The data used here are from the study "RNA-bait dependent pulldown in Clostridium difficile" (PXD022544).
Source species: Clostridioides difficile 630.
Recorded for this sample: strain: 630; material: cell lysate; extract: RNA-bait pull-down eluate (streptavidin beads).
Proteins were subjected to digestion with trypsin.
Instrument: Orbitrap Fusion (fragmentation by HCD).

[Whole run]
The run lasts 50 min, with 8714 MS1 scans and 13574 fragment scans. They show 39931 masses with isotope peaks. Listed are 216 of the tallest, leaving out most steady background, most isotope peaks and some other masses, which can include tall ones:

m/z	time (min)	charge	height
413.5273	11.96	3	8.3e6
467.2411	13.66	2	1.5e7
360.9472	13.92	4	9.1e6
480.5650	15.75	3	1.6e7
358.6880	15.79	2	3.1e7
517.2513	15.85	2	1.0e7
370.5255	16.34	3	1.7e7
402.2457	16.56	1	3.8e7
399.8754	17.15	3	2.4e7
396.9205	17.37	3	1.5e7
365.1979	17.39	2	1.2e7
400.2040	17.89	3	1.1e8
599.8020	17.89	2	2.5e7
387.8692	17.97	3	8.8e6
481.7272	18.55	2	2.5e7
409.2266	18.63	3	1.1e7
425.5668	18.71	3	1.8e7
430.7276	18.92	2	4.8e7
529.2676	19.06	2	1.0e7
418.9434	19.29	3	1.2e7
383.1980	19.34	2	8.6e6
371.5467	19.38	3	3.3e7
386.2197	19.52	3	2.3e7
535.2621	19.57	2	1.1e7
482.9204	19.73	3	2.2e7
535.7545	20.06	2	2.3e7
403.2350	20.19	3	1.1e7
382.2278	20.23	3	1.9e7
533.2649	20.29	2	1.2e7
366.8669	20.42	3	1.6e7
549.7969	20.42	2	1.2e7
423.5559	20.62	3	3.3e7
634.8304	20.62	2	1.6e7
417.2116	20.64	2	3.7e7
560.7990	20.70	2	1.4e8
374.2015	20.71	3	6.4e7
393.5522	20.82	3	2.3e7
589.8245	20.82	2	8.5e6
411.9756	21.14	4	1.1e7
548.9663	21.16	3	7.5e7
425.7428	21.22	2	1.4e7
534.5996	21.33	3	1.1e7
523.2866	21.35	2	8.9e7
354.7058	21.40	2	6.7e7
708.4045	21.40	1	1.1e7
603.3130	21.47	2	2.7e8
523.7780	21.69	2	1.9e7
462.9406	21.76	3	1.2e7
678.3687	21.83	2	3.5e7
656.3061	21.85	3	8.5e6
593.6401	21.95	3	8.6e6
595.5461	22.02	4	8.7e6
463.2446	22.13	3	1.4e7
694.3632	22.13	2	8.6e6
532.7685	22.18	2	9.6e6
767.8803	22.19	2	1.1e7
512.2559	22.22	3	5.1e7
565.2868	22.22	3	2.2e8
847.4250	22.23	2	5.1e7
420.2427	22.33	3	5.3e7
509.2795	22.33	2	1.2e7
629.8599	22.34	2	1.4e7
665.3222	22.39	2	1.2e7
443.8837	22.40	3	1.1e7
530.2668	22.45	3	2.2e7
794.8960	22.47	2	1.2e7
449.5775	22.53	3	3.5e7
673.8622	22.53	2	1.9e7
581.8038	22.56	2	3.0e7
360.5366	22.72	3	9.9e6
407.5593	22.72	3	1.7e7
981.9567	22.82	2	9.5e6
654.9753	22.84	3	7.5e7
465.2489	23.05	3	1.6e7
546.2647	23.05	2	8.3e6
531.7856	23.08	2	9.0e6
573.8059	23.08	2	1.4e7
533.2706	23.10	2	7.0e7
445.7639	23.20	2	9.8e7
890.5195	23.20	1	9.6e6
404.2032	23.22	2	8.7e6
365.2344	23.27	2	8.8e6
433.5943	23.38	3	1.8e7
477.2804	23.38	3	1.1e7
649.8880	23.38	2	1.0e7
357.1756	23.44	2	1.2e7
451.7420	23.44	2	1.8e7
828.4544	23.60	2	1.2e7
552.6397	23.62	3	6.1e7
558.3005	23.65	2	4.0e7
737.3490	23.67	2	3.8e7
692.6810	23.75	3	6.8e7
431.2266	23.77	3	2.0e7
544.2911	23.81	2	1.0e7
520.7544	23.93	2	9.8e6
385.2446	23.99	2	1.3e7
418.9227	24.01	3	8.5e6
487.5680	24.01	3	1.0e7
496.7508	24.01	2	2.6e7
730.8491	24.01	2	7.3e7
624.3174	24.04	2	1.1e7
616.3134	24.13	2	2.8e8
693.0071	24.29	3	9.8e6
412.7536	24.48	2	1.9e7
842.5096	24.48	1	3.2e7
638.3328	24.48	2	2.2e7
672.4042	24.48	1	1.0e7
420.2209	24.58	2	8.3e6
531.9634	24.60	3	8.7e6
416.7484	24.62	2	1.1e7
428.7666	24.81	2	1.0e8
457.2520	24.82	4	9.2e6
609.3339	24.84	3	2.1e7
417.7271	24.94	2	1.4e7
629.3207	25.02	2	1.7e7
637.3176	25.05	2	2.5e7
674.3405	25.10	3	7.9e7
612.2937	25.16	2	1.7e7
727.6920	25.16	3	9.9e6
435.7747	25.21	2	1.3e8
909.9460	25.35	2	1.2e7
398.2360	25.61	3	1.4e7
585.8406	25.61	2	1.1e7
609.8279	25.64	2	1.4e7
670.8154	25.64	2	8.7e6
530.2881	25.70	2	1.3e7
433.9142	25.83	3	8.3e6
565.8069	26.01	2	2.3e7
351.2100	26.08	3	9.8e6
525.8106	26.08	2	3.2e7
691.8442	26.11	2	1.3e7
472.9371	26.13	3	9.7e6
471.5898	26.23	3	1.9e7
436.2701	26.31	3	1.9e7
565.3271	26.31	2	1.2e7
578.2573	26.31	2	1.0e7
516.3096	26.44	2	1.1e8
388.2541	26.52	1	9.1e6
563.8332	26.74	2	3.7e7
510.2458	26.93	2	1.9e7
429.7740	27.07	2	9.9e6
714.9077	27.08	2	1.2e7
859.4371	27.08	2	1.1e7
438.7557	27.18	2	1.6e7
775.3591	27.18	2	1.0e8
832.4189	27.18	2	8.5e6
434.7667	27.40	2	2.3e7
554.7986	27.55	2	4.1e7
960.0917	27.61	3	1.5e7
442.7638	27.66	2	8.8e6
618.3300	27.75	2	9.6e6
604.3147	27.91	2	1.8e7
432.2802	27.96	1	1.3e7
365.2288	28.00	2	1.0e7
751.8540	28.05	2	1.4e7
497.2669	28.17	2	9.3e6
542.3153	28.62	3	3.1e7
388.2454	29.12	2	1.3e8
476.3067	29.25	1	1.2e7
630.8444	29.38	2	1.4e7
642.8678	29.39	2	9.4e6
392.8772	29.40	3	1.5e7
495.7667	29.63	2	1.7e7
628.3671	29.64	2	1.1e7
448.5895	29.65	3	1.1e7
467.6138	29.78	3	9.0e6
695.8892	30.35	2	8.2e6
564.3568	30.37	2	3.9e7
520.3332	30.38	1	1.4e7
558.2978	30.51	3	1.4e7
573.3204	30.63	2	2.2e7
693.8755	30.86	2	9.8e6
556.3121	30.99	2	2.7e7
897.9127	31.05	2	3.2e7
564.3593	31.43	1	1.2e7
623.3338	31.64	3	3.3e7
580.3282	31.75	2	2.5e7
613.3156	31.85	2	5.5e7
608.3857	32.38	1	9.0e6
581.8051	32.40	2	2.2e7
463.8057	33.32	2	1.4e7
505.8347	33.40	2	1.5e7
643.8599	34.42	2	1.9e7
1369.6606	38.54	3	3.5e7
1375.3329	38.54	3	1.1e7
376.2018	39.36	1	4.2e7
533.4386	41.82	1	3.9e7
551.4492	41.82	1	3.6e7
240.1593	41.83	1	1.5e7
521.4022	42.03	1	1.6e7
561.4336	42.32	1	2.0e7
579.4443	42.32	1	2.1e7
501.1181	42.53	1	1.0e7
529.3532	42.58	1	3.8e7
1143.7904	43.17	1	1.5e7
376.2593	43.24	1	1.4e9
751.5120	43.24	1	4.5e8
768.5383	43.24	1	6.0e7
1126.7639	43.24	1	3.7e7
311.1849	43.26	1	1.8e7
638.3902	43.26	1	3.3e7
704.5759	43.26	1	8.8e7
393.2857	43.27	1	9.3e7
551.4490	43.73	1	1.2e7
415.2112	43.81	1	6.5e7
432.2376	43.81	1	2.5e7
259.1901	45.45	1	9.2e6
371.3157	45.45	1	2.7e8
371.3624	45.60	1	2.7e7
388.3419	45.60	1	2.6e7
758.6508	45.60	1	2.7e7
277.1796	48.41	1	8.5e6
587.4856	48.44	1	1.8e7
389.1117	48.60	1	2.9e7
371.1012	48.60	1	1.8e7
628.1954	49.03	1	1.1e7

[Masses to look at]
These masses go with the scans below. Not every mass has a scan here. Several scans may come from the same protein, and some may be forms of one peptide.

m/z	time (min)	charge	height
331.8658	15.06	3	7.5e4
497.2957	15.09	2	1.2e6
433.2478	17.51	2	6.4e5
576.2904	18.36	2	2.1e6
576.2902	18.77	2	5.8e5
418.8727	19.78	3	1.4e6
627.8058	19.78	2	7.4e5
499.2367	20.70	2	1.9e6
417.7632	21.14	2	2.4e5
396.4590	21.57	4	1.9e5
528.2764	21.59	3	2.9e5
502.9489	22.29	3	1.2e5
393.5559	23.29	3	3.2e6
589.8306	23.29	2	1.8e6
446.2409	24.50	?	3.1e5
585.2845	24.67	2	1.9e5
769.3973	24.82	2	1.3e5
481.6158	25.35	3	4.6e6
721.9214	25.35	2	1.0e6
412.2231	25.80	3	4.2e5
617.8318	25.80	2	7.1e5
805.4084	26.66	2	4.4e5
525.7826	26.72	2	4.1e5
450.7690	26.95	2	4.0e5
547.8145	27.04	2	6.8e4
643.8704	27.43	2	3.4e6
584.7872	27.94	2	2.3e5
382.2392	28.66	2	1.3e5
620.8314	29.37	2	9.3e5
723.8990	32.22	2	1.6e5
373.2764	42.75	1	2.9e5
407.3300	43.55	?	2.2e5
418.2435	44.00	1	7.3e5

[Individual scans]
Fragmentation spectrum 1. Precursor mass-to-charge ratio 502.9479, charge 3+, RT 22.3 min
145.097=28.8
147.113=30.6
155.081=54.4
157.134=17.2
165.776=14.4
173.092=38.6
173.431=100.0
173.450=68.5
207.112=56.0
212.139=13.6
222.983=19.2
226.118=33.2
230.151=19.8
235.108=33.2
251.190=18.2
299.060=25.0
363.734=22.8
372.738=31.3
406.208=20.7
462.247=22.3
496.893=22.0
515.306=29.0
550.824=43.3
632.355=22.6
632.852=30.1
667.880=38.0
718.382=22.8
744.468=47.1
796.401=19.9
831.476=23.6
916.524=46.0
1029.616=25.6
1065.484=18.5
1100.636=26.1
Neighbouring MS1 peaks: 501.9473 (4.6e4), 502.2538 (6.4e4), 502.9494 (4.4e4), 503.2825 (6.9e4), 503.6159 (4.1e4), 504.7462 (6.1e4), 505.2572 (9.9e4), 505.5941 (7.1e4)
Suggested sequence: ATAYALGDIRKEAK
Est. probability: 99%
From: inorganic diphosphatase (ppaC, Q18D73)
Ion assignments:
  207.112 int(AY-CO)
  155.081 b(2)-H2O
  744.468 y(6)
  916.524 y(8)
  550.824 y(10)²⁺
  173.092 b(2)
  667.880 y(12)²⁺
  235.108 int(AY)
  226.118 b(3)-H2O
  372.738 y(6)²⁺
  147.113 y(1)
  632.852 y(11)²⁺+i
  515.306 y(9)²⁺
  145.097 a(2)
  1100.636 y(10)
  1029.616 y(9)
  363.734 y(6)-H2O²⁺
  632.355 y(11)²⁺

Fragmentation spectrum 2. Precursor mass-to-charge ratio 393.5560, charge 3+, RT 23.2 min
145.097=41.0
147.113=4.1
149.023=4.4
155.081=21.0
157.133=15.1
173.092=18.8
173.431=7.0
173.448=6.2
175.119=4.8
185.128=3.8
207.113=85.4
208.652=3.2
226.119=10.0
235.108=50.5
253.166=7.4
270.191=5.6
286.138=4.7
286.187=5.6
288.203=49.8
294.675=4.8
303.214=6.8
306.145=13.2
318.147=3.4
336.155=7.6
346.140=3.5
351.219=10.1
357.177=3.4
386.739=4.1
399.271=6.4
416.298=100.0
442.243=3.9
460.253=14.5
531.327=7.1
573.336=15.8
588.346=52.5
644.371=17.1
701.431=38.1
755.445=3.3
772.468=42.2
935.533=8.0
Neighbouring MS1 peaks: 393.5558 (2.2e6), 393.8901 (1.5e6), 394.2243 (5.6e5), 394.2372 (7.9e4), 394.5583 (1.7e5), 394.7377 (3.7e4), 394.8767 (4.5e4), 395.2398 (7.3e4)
Compared with scan 1, the neutral mass is about 328.18 Da lighter. The peaks in common include scan 1's b(2) and y(1). Moved by the same mass, divided by the ion's charge: that scan's y(6) to 416.298 (y(3) here), y(6)²⁺ to 208.652 (y(3)²⁺ here), y(8) to 588.346 (y(5) here), y(9) to 701.431 (y(6) here), y(9)²⁺ to 351.219 (y(6)²⁺ here).
Suggested sequence: ATAYALGDIRK
Est. probability: 99%
From: inorganic diphosphatase (ppaC, Q18D73)
Ion assignments:
  416.298 y(3)
  207.113 int(AY-CO)
  588.346 y(5)
  235.108 int(AY)
  772.468 y(7)
  145.097 a(2)
  701.431 y(6)
  155.081 b(2)-H2O
  173.092 b(2)
  157.133 int(AL-CO)
  306.145 int(AYA)
  351.219 y(6)²⁺
  226.119 b(3)-H2O
  935.533 y(8)
  336.155 int(TAY)
  531.327 y(4)
  303.214 y(2)
  399.271 y(3)-NH3
  286.187 y(2)-NH3
  270.191 int(IR)
  294.675 y(5)²⁺
  286.138 int(LGD)
  147.113 y(1)
  386.739 y(7)²⁺
  442.243 int(GDIR)
  185.128 int(AL)
  318.147 int(TAY-H2O)
  357.177 int(ALGD)
  755.445 y(7)-NH3
  208.652 y(3)²⁺

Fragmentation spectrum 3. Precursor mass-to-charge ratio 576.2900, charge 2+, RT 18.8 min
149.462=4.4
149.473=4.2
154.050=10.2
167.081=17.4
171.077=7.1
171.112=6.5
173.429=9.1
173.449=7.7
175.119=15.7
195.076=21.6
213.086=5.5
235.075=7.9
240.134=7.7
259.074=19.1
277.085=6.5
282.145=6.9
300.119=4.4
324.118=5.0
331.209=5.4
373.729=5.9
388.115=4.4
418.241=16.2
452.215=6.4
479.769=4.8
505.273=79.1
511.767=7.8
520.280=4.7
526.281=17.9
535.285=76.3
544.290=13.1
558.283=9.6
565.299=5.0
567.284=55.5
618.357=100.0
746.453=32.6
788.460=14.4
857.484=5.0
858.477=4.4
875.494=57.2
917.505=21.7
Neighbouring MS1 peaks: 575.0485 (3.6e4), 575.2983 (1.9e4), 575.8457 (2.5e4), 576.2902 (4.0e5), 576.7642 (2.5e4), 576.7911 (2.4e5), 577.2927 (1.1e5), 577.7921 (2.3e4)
Suggested sequence: [Acetyl]-M[Oxidation]SELSKRDK
Est. probability: 40%
Not ruled out: other (60%)
From: Transcriptional regulator, TetR family (CD630_04630, Q188Q9), if the peptide is right
Ion assignments:
  875.494 y(7)
  567.284 parent-H2O²⁺
  746.453 y(6)
  259.074 b(2)-H2O
  418.241 y(3)
  544.290 parent-CH4SO²⁺
  277.085 b(2)
  373.729 y(6)²⁺
  213.086 b(2)-CH4SO
  857.484 y(7)-H2O
  388.115 b(3)-H2O

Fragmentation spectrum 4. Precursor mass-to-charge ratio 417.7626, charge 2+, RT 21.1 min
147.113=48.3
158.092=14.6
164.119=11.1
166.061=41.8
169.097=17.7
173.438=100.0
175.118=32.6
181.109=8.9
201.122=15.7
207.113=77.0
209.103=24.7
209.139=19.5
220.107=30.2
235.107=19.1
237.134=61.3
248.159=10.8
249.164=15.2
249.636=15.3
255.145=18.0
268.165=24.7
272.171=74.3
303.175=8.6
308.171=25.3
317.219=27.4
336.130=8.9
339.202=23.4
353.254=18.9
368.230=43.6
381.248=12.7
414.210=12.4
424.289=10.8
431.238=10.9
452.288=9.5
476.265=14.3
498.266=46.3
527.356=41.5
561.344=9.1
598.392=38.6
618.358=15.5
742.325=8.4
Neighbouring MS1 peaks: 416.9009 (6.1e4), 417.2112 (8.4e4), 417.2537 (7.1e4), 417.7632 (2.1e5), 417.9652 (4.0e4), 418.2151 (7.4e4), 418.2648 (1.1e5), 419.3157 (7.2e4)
Suggested sequence: VHAPIGIK
Est. probability: 98%
From: Xanthine dehydrogenase accessory factor (CD630_15610, Q18C81)
Ion assignments:
  237.134 b(2)
  147.113 y(1)
  368.230 y(7)²⁺
  527.356 y(5)
  598.392 y(6)
  317.219 y(3)
  308.171 b(3)
  268.165 int(PIG)
  339.202 int(APIG)
  209.139 a(2)
  381.248 int(PIGI)

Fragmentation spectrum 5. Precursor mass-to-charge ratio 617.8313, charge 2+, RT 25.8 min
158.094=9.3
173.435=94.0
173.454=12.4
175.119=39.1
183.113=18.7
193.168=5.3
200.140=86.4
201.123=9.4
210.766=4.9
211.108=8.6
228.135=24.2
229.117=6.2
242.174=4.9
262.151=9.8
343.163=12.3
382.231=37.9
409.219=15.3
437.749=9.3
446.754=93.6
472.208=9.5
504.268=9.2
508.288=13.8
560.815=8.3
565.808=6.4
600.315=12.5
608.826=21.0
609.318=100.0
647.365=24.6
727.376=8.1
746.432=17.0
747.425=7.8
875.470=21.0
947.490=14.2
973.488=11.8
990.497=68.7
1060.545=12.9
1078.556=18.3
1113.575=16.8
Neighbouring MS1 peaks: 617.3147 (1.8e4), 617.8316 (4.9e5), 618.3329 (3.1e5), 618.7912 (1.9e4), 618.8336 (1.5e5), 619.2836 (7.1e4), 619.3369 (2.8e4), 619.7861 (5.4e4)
Suggested sequence: NLDEVRVFSR
Est. probability: 99%
From: Ornithine cyclodeaminase (CD630_05440, Q188Y6)
Ion assignments:
  609.318 parent-NH3²⁺
  446.754 y(7)²⁺
  200.140 a(2)
  990.497 y(8)-NH3
  175.119 y(1)
  382.231 y(6)²⁺
  647.365 y(5)-NH3
  228.135 b(2)
  875.470 y(7)-NH3
  608.826 parent-H2O²⁺
  746.432 y(6)-NH3
  409.219 y(3)
  508.288 y(4)
  1060.545 b(9)
  343.163 b(3)
  262.151 y(2)
  472.208 b(4)
  201.123 int(LD-CO)
  158.094 y(1)-NH3
  437.749 y(7)-H2O²⁺
  504.268 y(8)²⁺
  211.108 b(2)-NH3
  560.815 y(9)²⁺
  727.376 b(6)
  229.117 int(LD)

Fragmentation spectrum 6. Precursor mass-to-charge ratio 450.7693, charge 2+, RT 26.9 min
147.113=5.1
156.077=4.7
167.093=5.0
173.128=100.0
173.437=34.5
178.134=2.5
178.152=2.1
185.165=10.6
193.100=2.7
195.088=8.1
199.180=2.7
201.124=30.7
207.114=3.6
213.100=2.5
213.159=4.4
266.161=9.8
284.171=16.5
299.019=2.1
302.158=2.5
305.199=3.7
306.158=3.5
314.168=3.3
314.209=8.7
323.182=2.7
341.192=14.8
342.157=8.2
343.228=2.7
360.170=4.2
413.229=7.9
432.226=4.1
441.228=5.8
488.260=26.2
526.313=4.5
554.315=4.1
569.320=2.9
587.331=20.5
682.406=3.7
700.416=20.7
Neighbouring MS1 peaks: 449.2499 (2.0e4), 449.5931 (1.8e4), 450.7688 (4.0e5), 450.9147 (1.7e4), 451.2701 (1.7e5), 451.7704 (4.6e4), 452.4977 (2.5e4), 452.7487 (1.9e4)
Suggested sequence: SLLVFGHK
Est. probability: 99%
From: inorganic diphosphatase (ppaC, Q18D73)
Ion assignments:
  173.128 a(2)
  201.124 b(2)
  488.260 y(4)
  700.416 y(6)
  587.331 y(5)
  284.171 y(2)
  341.192 y(3)
  185.165 int(LV-CO)
  266.161 y(2)-H2O
  314.209 b(3)
  342.157 int(FGH)
  195.088 int(GH)
  441.228 int(VFGH)
  147.113 y(1)
  167.093 int(GH-CO)
  213.159 int(LV)
  323.182 y(3)-H2O

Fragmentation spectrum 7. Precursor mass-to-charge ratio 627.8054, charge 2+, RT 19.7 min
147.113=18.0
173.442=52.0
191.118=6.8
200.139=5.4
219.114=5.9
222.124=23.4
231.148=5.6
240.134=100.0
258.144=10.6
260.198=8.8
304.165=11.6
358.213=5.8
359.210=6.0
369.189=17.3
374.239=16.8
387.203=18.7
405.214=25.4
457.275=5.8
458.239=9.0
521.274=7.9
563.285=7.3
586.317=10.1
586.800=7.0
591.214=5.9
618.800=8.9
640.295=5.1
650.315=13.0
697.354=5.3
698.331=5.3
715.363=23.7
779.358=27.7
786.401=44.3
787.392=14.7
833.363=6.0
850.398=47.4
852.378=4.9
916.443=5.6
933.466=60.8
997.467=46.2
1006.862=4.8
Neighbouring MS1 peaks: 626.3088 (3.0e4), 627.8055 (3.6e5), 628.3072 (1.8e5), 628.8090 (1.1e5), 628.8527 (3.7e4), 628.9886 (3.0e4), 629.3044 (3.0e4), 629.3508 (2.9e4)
Suggested sequence: EKFAEEM[Oxidation]NLK
Est. probability: 99%
From: Ornithine cyclodeaminase (CD630_05440, Q188Y6)
Ion assignments:
  240.134 b(2)-H2O
  933.466 y(8)-CH4SO
  850.398 y(7)
  997.467 y(8)
  786.401 y(7)-CH4SO
  779.358 y(6)
  405.214 b(3)
  715.363 y(6)-CH4SO
  387.203 b(3)-H2O
  147.113 y(1)
  374.239 y(3)
  650.315 y(5)
  258.144 b(2)
  586.317 y(5)-CH4SO
  458.239 b(4)-H2O
  618.800 parent-H2O²⁺
  260.198 y(2)
  521.274 y(4)
  563.285 y(9)²⁺
  191.118 int(FA-CO)
  833.363 y(7)-NH3
  219.114 int(FA)
  457.275 y(4)-CH4SO

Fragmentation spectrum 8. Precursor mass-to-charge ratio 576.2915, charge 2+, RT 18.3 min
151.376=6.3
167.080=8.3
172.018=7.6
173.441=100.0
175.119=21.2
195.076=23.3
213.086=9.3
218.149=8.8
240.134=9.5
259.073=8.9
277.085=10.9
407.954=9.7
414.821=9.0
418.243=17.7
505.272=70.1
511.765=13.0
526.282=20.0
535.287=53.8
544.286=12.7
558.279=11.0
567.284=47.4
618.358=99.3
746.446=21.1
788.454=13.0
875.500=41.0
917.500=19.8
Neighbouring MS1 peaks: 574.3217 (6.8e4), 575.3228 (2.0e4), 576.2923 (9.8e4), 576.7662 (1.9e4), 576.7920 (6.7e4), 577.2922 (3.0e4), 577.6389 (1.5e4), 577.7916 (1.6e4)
Suggested sequence: unknown

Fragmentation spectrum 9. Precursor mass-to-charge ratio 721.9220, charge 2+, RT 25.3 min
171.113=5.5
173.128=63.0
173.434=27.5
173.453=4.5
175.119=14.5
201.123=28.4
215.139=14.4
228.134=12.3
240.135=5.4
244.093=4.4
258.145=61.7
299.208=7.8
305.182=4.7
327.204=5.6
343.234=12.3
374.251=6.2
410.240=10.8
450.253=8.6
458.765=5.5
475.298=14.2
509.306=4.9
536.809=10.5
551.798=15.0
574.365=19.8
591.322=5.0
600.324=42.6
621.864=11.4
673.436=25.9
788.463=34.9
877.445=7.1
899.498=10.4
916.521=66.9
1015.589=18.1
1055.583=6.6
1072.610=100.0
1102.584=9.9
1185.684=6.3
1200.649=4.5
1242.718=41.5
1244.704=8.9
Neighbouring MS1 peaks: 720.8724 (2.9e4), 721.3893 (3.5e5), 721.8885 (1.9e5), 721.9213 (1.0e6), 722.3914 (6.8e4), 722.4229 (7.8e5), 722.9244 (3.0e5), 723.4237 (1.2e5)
Suggested sequence: TVGIGVQDVVTAKR
Est. probability: 99%
From: Ornithine cyclodeaminase (CD630_05440, Q188Y6)
Ion assignments:
  1072.610 y(10)
  916.521 y(8)
  173.128 a(2)
  258.145 b(3)
  1242.718 y(12)
  788.463 y(7)
  201.123 b(2)
  673.436 y(6)
  574.365 y(5)
  1015.589 y(9)
  175.119 y(1)
  475.298 y(4)
  228.134 int(VQ)
  621.864 y(12)²⁺
  410.240 b(5)-H2O
  536.809 y(10)²⁺
  899.498 y(8)-NH3
  450.253 y(8)-NH3²⁺
  1055.583 y(10)-NH3
  1185.684 y(11)
  374.251 y(3)
  327.204 int(VGIG)
  458.765 y(8)²⁺
  171.113 int(GI)
  240.135 b(3)-H2O
  509.306 b(6)-H2O
  244.093 int(QD)

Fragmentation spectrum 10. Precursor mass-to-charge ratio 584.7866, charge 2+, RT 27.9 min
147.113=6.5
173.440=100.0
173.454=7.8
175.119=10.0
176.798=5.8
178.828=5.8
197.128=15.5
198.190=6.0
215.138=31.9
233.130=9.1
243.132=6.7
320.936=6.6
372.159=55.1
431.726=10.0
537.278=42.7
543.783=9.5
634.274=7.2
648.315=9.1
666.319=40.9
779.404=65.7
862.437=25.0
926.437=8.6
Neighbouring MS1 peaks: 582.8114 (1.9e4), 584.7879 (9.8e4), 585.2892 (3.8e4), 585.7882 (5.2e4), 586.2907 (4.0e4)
Suggested sequence: EIM[Oxidation]LETNFR
Est. probability: 99%
From: inorganic diphosphatase (ppaC, Q18D73)
Ion assignments:
  779.404 y(6)
  372.159 b(3)-H2O
  537.278 y(4)
  666.319 y(5)
  215.138 a(2)
  862.437 y(7)-CH4SO
  175.119 y(1)
  648.315 y(5)-H2O
  926.437 y(7)
  243.132 b(2)

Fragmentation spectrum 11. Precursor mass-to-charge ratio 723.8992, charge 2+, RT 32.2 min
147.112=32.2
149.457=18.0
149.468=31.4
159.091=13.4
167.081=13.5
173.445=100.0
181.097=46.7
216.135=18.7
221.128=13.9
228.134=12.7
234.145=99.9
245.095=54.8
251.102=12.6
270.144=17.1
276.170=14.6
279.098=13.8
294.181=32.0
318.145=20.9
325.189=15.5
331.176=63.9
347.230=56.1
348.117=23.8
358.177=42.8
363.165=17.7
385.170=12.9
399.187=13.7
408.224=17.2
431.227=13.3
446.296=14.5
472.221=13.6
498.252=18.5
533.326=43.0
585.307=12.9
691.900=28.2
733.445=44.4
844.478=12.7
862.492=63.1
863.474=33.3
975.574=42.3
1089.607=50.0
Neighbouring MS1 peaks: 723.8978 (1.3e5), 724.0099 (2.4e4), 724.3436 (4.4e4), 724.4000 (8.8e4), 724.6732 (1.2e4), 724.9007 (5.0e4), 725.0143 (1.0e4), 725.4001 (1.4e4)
Suggested sequence: M[Oxidation]PLNIESLSVISK
Est. probability: 99%
From: Uroporphyrinogen decarboxylase (URO-D) (hemE, Q186U0)
Ion assignments:
  234.145 y(2)
  862.492 y(8)
  347.230 y(3)
  245.095 b(2)
  1089.607 y(10)
  181.097 b(2)-CH4SO
  733.445 y(7)
  533.326 y(5)
  358.177 b(3)
  975.574 y(9)
  147.112 y(1)
  294.181 b(3)-CH4SO
  691.900 parent-CH4SO²⁺
  216.135 y(2)-H2O
  408.224 b(4)-CH4SO
  325.189 int(PLN)
  446.296 y(4)
  472.221 b(4)
  585.307 b(5)
  844.478 y(8)-H2O
  228.134 int(LN)

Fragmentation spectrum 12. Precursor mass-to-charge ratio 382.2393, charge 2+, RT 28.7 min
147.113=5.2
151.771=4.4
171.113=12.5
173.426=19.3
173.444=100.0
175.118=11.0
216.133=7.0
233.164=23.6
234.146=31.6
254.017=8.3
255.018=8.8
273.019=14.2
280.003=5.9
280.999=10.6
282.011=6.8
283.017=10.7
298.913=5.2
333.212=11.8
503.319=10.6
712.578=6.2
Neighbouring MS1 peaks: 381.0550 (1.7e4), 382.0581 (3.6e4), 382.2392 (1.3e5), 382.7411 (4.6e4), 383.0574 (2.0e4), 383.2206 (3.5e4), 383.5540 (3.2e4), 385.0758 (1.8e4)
Suggested sequence: FLGLVSK
Est. probability: 80%
Not ruled out: other (20%)
From: inorganic diphosphatase (ppaC, Q18D73), if the peptide is right
Ion assignments:
  234.146 y(2)
  233.164 a(2)
  333.212 y(3)
  503.319 y(5)
  216.133 y(2)-H2O
  147.113 y(1)

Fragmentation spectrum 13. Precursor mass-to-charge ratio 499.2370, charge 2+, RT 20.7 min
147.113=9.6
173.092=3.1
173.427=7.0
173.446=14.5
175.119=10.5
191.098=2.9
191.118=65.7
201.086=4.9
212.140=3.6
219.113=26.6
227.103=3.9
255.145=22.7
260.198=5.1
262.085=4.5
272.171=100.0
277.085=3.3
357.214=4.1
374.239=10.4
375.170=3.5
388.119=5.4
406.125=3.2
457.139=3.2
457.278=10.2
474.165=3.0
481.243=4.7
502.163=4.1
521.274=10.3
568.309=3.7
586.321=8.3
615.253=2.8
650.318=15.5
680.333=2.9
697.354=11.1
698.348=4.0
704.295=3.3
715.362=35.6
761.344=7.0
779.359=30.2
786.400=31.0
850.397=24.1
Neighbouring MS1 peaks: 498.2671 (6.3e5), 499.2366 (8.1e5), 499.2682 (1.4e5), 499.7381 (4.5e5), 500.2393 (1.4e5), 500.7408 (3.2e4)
Relative to scan 7, this peptide measures about 257.14 Da lighter. Recurring here: scan 7's y(1), y(2), y(3), y(4), y(5), y(6) and y(7).
Suggested sequence: FAEEM[Oxidation]NLK
Est. probability: 99%
From: Ornithine cyclodeaminase (CD630_05440, Q188Y6)
Ion assignments:
  191.118 a(2)
  715.362 y(6)-CH4SO
  786.400 y(7)-CH4SO
  779.359 y(6)
  219.113 b(2)
  850.397 y(7)
  650.318 y(5)
  374.239 y(3)
  521.274 y(4)
  457.278 y(4)-CH4SO
  147.113 y(1)
  586.321 y(5)-CH4SO
  761.344 y(6)-H2O
  388.119 int(EEM[Oxidation]-H2O)
  260.198 y(2)
  357.214 y(3)-NH3
  375.170 int(M[Oxidation]NL)
  406.125 int(EEM[Oxidation])

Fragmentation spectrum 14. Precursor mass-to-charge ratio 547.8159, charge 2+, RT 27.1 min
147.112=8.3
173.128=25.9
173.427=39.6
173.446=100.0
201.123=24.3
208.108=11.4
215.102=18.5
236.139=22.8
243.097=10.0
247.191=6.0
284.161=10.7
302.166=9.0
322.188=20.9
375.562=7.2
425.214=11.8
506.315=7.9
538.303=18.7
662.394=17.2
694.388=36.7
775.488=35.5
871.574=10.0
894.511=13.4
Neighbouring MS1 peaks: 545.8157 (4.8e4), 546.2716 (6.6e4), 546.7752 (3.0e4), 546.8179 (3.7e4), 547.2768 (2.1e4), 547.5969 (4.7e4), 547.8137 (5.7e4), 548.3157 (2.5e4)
Suggested sequence: no confident match

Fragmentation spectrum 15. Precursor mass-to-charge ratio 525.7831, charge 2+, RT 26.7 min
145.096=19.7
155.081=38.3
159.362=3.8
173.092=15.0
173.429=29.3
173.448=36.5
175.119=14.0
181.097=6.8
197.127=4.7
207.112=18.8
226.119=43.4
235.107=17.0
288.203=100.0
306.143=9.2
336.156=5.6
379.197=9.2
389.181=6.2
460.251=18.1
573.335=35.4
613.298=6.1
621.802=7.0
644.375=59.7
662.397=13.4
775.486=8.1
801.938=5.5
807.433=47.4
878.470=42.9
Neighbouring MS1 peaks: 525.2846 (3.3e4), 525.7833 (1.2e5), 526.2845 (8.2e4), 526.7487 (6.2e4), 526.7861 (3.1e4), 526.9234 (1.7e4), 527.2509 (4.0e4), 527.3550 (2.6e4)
Compared with scan 2, the neutral mass is about 128.09 Da lighter. Shared peaks include that scan's b(2). Moved by the same mass: scan 2's y(2) to 175.119 (y(1) here), y(3) to 288.203 (y(2) here), y(5) to 460.251 (y(4) here), y(6) to 573.335 (y(5) here), y(7) to 644.375 (y(6) here).
Suggested sequence: ATAYALGDIR
Est. probability: 99%
From: inorganic diphosphatase (ppaC, Q18D73)
Ion assignments:
  288.203 y(2)
  644.375 y(6)
  807.433 y(7)
  226.119 b(3)-H2O
  878.470 y(8)
  155.081 b(2)-H2O
  573.335 y(5)
  145.096 a(2)
  207.112 int(AY-CO)
  460.251 y(4)
  235.107 int(AY)
  173.092 b(2)
  175.119 y(1)
  306.143 int(AYA)
  389.181 b(4)-H2O
  336.156 int(TAY)

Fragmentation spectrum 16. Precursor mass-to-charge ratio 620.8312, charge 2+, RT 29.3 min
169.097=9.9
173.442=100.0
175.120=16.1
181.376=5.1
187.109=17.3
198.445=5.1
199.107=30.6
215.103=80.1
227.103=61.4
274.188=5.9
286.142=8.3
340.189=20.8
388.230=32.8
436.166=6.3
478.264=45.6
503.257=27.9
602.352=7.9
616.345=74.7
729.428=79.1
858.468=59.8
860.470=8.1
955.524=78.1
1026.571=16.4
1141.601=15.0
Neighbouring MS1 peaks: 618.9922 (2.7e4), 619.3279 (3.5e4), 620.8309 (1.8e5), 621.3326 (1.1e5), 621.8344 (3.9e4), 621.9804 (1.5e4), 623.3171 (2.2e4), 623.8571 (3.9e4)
Suggested sequence: VDAPEILDNVR
Est. probability: 99%
From: inorganic diphosphatase (ppaC, Q18D73)
Ion assignments:
  215.103 b(2)
  729.428 y(6)
  955.524 y(8)
  616.345 y(5)
  227.103 int(PE)
  858.468 y(7)
  478.264 y(8)²⁺
  388.230 y(3)
  199.107 int(PE-CO)
  503.257 y(4)
  340.189 int(PEI)
  187.109 a(2)
  1026.571 y(9)
  175.120 y(1)
  1141.601 y(10)
  169.097 int(AP)
  286.142 b(3)
  274.188 y(2)

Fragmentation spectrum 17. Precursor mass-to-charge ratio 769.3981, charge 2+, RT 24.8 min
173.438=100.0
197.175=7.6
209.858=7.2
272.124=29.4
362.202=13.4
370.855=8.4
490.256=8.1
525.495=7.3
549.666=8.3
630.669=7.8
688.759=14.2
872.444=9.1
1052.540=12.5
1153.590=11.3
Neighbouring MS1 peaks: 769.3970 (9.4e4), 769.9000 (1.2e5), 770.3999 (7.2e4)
Suggested sequence: AAELTYQASLQTGGK
Est. probability: 90%
From: Flagellar hook-associated protein FlgL (Or HAP3) (flgL, Q18CX5)
Ion assignments:
  272.124 b(3)
  362.202 y(4)
  1052.540 y(10)
  1153.590 y(11)
  872.444 y(9)-NH3
  490.256 y(5)

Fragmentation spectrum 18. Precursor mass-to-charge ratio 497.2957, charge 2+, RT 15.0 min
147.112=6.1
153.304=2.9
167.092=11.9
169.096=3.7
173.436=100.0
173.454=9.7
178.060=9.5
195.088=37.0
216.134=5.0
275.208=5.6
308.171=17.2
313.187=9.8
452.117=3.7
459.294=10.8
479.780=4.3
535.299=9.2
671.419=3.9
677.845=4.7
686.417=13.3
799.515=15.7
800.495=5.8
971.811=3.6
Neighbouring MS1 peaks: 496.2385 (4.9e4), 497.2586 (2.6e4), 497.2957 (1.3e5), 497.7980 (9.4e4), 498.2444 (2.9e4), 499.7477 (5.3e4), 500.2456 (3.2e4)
Suggested sequence: GHLLNPSKK
Est. probability: 99%
From: inorganic diphosphatase (ppaC, Q18D73)
Ion assignments:
  195.088 b(2)
  308.171 b(3)
  799.515 y(7)
  686.417 y(6)
  167.092 a(2)
  459.294 y(4)
  313.187 int(PSK)
  535.299 b(5)
  147.112 y(1)
  275.208 y(2)
  216.134 int(SK)

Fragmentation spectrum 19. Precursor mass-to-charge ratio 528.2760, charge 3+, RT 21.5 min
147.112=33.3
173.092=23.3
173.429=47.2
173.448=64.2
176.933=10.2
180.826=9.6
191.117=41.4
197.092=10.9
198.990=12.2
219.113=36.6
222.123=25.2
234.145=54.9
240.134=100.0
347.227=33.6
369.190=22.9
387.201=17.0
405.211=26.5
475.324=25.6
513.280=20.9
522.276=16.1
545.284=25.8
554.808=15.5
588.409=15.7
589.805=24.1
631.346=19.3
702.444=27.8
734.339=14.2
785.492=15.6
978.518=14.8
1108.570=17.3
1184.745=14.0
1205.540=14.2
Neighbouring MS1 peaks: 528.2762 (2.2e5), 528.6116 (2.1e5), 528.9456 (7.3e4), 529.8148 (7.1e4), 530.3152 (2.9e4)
Compared with scan 7, the neutral mass is about 328.21 Da heavier. Recurring here: that scan's b(3) and y(1). Moved by the same mass: scan 7's y(2) to 588.409 (y(5) here), y(3) to 702.444 (y(6) here), y(5) to 978.518 (y(8) here).
Suggested sequence: EKFAEEM[Oxidation]NLKLSK
Est. probability: 99%
From: Ornithine cyclodeaminase (CD630_05440, Q188Y6)
Ion assignments:
  240.134 b(2)-H2O
  234.145 y(2)
  191.117 int(FA-CO)
  219.113 int(FA)
  347.227 y(3)
  147.112 y(1)
  702.444 y(6)
  405.211 b(3)
  545.284 y(9)-H2O²⁺
  475.324 y(4)
  589.805 y(10)²⁺
  387.201 b(3)-H2O
  522.276 parent-H2O³⁺
  588.409 y(5)
  978.518 y(8)
  734.339 b(6)

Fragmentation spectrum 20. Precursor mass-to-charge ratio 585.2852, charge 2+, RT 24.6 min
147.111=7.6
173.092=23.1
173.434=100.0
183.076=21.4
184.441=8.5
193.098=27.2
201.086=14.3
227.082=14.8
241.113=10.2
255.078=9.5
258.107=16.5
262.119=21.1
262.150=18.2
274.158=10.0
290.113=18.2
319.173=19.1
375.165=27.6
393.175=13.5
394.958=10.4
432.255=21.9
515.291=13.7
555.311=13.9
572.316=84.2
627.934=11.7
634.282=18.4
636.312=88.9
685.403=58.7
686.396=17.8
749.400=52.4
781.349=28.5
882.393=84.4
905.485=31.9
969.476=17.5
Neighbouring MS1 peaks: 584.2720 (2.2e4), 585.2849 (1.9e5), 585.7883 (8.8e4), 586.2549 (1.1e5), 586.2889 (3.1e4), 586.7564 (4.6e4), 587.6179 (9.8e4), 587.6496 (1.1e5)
Suggested sequence: EAGYIGM[Oxidation]IGSR
Est. probability: 99%
From: Xanthine dehydrogenase accessory factor (CD630_15610, Q18C81)
Ion assignments:
  636.312 y(6)
  572.316 y(6)-CH4SO
  749.400 y(7)
  905.485 y(9)-CH4SO
  173.092 a(2)
  432.255 y(4)
  183.076 b(2)-H2O
  319.173 y(3)
  262.150 y(2)
  969.476 y(9)
  258.107 b(3)
  201.086 b(2)
  515.291 y(5)-CH4SO

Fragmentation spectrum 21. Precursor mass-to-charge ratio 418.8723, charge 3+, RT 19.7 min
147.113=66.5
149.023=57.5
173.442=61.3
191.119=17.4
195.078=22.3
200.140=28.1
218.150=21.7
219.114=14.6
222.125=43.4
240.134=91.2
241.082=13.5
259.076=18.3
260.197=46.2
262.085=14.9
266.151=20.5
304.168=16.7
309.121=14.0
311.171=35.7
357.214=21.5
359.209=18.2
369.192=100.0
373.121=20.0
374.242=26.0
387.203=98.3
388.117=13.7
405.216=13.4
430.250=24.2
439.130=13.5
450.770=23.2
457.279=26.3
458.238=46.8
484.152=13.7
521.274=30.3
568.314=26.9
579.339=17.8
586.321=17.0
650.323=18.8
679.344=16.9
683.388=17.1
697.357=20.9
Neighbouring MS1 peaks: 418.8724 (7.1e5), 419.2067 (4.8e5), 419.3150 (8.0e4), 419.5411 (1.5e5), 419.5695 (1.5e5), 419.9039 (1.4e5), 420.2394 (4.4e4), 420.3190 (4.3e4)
The same neutral mass as scan 7, in a different charge state and at about the same time. Shared peaks include that scan's b(3), y(1), y(2), y(3), y(4) and y(5).
Suggested sequence: EKFAEEM[Oxidation]NLK
Est. probability: 99%
From: Ornithine cyclodeaminase (CD630_05440, Q188Y6)
Ion assignments:
  387.203 b(3)-H2O
  240.134 b(2)-H2O
  147.113 y(1)
  458.238 b(4)-H2O
  260.197 y(2)
  521.274 y(4)
  457.279 y(4)-CH4SO
  374.242 y(3)
  357.214 y(3)-NH3
  650.323 y(5)
  586.321 y(5)-CH4SO
  405.216 b(3)

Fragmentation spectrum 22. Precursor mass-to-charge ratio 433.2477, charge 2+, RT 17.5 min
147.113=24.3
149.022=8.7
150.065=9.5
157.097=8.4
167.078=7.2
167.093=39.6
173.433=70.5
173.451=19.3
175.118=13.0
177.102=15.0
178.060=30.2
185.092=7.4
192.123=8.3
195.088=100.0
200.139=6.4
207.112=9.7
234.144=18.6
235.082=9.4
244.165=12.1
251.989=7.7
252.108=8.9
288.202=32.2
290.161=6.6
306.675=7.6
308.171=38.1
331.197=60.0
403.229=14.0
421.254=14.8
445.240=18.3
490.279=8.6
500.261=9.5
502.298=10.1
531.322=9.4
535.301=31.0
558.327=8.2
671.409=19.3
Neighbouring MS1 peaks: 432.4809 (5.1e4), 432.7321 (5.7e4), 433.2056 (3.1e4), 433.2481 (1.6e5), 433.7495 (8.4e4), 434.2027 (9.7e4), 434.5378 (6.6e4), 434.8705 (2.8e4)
Relative to scan 18, this peptide measures about 128.10 Da lighter. The peaks in common include scan 18's b(2), b(3), b(5) and y(1). Shifted by that mass: scan 18's y(4) to 331.197 (y(3) here), y(6) to 558.327 (y(5) here), y(7) to 671.409 (y(6) here).
Suggested sequence: GHLLNPSK
Est. probability: 99%
From: inorganic diphosphatase (ppaC, Q18D73)
Ion assignments:
  195.088 b(2)
  331.197 y(3)
  167.093 a(2)
  308.171 b(3)
  535.301 b(5)
  147.113 y(1)
  671.409 y(6)
  234.144 y(2)
  445.240 y(4)
  421.254 b(4)
  157.097 int(PS-CO)
  558.327 y(5)
  185.092 int(PS)
  290.161 b(3)-H2O

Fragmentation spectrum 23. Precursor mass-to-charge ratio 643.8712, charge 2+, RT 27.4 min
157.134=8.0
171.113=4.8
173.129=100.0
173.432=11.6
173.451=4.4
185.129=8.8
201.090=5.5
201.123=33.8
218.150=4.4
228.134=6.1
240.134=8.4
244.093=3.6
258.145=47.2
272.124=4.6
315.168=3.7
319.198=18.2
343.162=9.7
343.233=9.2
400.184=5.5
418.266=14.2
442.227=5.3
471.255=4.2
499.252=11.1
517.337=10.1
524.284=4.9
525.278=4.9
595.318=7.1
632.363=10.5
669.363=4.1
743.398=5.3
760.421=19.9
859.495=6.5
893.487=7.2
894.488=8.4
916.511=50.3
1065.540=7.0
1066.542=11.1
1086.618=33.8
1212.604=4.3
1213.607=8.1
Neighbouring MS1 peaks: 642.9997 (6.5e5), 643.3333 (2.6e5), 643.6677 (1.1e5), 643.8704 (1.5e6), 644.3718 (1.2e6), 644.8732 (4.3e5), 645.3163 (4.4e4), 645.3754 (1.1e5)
Compared with scan 9, the neutral mass is about 156.10 Da lighter. Recurring here: scan 9's b(2) and b(3). Moved by the same mass: scan 9's y(3) to 218.150 (y(2) here), y(4) to 319.198 (y(3) here), y(5) to 418.266 (y(4) here), y(6) to 517.337 (y(5) here), y(7) to 632.363 (y(6) here).
Suggested sequence: TVGIGVQDVVTAK
Est. probability: 99%
From: Ornithine cyclodeaminase (CD630_05440, Q188Y6)
Ion assignments:
  173.129 a(2)
  916.511 y(9)
  258.145 b(3)
  201.123 b(2)
  1086.618 y(11)
  760.421 y(7)
  319.198 y(3)
  418.266 y(4)
  632.363 y(6)
  517.337 y(5)
  343.162 int(VQD)
  240.134 b(3)-H2O
  859.495 y(8)
  228.134 int(VQ)
  400.184 int(GVQD)
  743.398 y(7)-NH3
  442.227 int(VQDV)
  171.113 int(GI)
  218.150 y(2)
  244.093 int(QD)

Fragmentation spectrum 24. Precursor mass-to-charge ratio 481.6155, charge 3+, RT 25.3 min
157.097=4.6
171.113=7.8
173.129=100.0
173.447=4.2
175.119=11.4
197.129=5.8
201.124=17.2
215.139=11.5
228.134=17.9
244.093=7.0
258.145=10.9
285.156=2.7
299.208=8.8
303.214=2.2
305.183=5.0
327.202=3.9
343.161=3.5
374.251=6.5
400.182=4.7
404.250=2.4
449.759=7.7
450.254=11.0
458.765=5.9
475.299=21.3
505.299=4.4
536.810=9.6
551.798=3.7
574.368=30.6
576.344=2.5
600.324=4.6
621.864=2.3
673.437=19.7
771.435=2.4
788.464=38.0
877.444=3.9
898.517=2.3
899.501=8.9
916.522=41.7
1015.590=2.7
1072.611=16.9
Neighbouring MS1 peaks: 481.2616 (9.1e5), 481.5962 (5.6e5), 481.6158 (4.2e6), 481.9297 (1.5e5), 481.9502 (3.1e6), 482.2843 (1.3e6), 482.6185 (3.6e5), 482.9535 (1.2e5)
Same neutral mass as scan 9, in a different charge state and at about the same time. Shared peaks include that scan's y(6), y(7), y(8), y(8)²⁺, y(9), y(10), y(10)²⁺ and y(12)²⁺.
Suggested sequence: TVGIGVQDVVTAKR
Est. probability: 99%
From: Ornithine cyclodeaminase (CD630_05440, Q188Y6)
Ion assignments:
  173.129 a(2)
  916.522 y(8)
  788.464 y(7)
  574.368 y(5)
  475.299 y(4)
  673.437 y(6)
  228.134 int(VQ)
  201.124 b(2)
  1072.611 y(10)
  175.119 y(1)
  450.254 y(8)-NH3²⁺
  258.145 b(3)
  536.810 y(10)²⁺
  899.501 y(8)-NH3
  171.113 int(GI)
  449.759 y(8)-H2O²⁺
  244.093 int(QD)
  374.251 y(3)
  458.765 y(8)²⁺
  400.182 int(GVQD)
  157.097 int(VG)
  327.202 int(VGIG)
  343.161 int(VQD)
  285.156 int(GVQ)
  1015.590 y(9)
  771.435 y(7)-NH3
  621.864 y(12)²⁺
  898.517 y(8)-H2O
  303.214 y(2)
Probably co-isolated: ELPPKDWATVGTK, 3+, precursor 481.26. Ions: y(3) 305.183, y(4) 404.250, y(5) 505.299, y(8) 877.444

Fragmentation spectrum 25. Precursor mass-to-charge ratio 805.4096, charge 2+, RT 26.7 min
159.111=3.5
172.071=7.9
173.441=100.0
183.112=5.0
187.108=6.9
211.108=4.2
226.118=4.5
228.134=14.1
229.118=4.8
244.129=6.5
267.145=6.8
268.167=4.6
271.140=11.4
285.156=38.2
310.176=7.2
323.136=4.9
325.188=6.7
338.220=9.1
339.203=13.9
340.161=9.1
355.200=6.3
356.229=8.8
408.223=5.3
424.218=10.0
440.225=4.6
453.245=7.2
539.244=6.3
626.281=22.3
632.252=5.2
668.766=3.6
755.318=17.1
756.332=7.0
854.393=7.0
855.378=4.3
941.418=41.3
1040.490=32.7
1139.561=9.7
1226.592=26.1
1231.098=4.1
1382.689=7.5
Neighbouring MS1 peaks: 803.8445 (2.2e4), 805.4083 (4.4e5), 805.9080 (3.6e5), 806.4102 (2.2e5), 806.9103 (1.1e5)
Suggested sequence: INGVSVVSVESDNYK
Est. probability: 99%
From: inorganic diphosphatase (ppaC, Q18D73)
Ion assignments:
  941.418 y(8)
  285.156 b(3)
  1040.490 y(9)
  1226.592 y(11)
  626.281 y(5)
  755.318 y(6)
  228.134 b(2)
  271.140 int(NGV)
  424.218 y(3)
  1139.561 y(10)
  172.071 int(NG)
  1382.689 y(13)
  453.245 b(5)-H2O
  310.176 y(2)
  854.393 y(7)
  187.108 int(VS)
  267.145 b(3)-H2O
  244.129 int(GVS)
  539.244 y(4)
  229.118 int(VE)
  226.118 int(GVS-H2O)
  211.108 b(2)-NH3

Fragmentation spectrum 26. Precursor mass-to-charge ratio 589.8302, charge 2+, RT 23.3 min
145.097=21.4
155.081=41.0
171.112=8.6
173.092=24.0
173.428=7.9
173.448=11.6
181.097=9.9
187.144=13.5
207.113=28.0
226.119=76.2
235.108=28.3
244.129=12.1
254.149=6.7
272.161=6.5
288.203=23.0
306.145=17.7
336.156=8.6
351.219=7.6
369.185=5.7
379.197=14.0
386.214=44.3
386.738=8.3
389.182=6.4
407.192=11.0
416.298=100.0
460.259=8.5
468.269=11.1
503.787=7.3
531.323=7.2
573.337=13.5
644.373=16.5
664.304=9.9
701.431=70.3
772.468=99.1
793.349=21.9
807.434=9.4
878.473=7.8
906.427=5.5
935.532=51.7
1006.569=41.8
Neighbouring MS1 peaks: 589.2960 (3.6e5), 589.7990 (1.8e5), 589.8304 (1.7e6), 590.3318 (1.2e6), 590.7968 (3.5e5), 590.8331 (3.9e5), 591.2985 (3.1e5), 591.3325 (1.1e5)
Same neutral mass as scan 2, in a different charge state and at about the same time. Shared peaks include scan 2's b(2), y(3), y(4), y(6), y(6)²⁺, y(7), y(7)²⁺ and y(8).
Suggested sequence: ATAYALGDIRK
Est. probability: 99%
From: inorganic diphosphatase (ppaC, Q18D73)
Ion assignments:
  416.298 y(3)
  772.468 y(7)
  226.119 b(3)-H2O
  701.431 y(6)
  935.532 y(8)
  1006.569 y(9)
  155.081 b(2)-H2O
  235.108 int(AY)
  207.113 int(AY-CO)
  173.092 b(2)
  145.097 a(2)
  306.145 int(AYA)
  379.197 a(4)
  244.129 b(3)
  468.269 y(8)²⁺
  407.192 b(4)
  171.112 int(LG)
  336.156 int(TAY)
  386.738 y(7)²⁺
  351.219 y(6)²⁺
  503.787 y(9)²⁺
  531.323 y(4)
  389.182 b(4)-H2O

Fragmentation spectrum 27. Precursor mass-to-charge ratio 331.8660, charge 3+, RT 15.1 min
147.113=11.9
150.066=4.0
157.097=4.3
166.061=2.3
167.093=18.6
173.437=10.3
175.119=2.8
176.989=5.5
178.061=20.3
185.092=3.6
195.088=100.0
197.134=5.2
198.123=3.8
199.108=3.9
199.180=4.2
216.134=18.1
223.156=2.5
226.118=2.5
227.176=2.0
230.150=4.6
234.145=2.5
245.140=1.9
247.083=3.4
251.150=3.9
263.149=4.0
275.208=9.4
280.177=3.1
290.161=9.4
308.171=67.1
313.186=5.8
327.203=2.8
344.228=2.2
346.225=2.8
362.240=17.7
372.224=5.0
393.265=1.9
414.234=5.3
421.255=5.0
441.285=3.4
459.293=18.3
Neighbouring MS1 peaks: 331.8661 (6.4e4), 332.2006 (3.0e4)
The same neutral mass as scan 18, at another charge and at about the same time. Shared peaks include that scan's b(2), b(3), y(1), y(2) and y(4).
Suggested sequence: GHLLNPSKK
Est. probability: 99%
From: inorganic diphosphatase (ppaC, Q18D73)
Ion assignments:
  195.088 b(2)
  308.171 b(3)
  167.093 a(2)
  459.293 y(4)
  216.134 int(SK)
  362.240 y(3)
  147.113 y(1)
  290.161 b(3)-H2O
  275.208 y(2)
  313.186 int(PSK)
  421.255 b(4)
  230.150 y(4)²⁺
  157.097 int(PS-CO)
  199.180 int(LL-CO)
  251.150 int(HL)
  198.123 int(SK-H2O)
  185.092 int(PS)
  441.285 y(4)-H2O
  280.177 a(3)
  223.156 int(HL-CO)
  344.228 y(3)-H2O
  227.176 int(LL)

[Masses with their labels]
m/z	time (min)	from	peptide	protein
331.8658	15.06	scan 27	GHLLNPSKK	ppaC
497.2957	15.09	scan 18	GHLLNPSKK	ppaC
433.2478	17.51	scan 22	GHLLNPSK	ppaC
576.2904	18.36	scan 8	unlabelled	-
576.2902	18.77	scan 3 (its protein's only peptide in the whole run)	[Acetyl]-M[Oxidation]SELSKRDK (only a guess)	Transcriptional regulator, TetR family (Q188Q9), if the peptide is right (rests on one peptide)
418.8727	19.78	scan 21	EKFAEEM[Oxidation]NLK	Ornithine cyclodeaminase (Q188Y6)
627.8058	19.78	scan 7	EKFAEEM[Oxidation]NLK	Ornithine cyclodeaminase (Q188Y6)
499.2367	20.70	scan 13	FAEEM[Oxidation]NLK	Ornithine cyclodeaminase (Q188Y6)
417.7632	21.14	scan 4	VHAPIGIK	Xanthine dehydrogenase accessory factor (Q18C81)
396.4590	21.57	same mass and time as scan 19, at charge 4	EKFAEEM[Oxidation]NLKLSK	Ornithine cyclodeaminase (Q188Y6)
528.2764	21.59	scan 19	EKFAEEM[Oxidation]NLKLSK	Ornithine cyclodeaminase (Q188Y6)
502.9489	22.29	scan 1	ATAYALGDIRKEAK	ppaC
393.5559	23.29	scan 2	ATAYALGDIRK	ppaC
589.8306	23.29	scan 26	ATAYALGDIRK	ppaC
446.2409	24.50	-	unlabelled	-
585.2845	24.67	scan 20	EAGYIGM[Oxidation]IGSR	Xanthine dehydrogenase accessory factor (Q18C81)
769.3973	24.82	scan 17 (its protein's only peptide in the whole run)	AAELTYQASLQTGGK	flgL (rests on one peptide)
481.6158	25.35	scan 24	TVGIGVQDVVTAKR	Ornithine cyclodeaminase (Q188Y6)
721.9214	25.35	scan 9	TVGIGVQDVVTAKR	Ornithine cyclodeaminase (Q188Y6)
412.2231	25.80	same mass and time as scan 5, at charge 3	NLDEVRVFSR	Ornithine cyclodeaminase (Q188Y6)
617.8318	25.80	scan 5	NLDEVRVFSR	Ornithine cyclodeaminase (Q188Y6)
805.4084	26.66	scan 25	INGVSVVSVESDNYK	ppaC
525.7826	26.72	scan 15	ATAYALGDIR	ppaC
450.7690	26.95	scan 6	SLLVFGHK	ppaC
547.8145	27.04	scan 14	unlabelled	-
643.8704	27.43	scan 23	TVGIGVQDVVTAK	Ornithine cyclodeaminase (Q188Y6)
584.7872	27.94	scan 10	EIM[Oxidation]LETNFR	ppaC
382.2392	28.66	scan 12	FLGLVSK (uncertain)	ppaC, if the peptide is right
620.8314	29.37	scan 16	VDAPEILDNVR	ppaC
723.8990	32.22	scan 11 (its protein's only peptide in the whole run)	M[Oxidation]PLNIESLSVISK	hemE (rests on one peptide)
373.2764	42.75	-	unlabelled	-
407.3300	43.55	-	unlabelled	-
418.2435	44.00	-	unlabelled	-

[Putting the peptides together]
- Scans 1, 2, 6, 10, 15, 16, 18, 22, 25, 26 and 27: 9 peptides of inorganic diphosphatase (ppaC, Q18D73). These scans cover residues 2-9, 33-46, 54-64, 214-228, 262-270 and 288-296 of its 532 residues. Scan 12 may belong here too.
- Scans 4 and 20: 2 peptides of Xanthine dehydrogenase accessory factor (CD630_15610, Q18C81). These scans cover residues 207-217 and 240-247 of its 273 residues.
- Scans 5, 7, 9, 13, 19, 21, 23 and 24: 6 peptides of Ornithine cyclodeaminase (CD630_05440, Q188Y6). These scans cover residues 151-160, 166-178 and 300-313 of its 329 residues.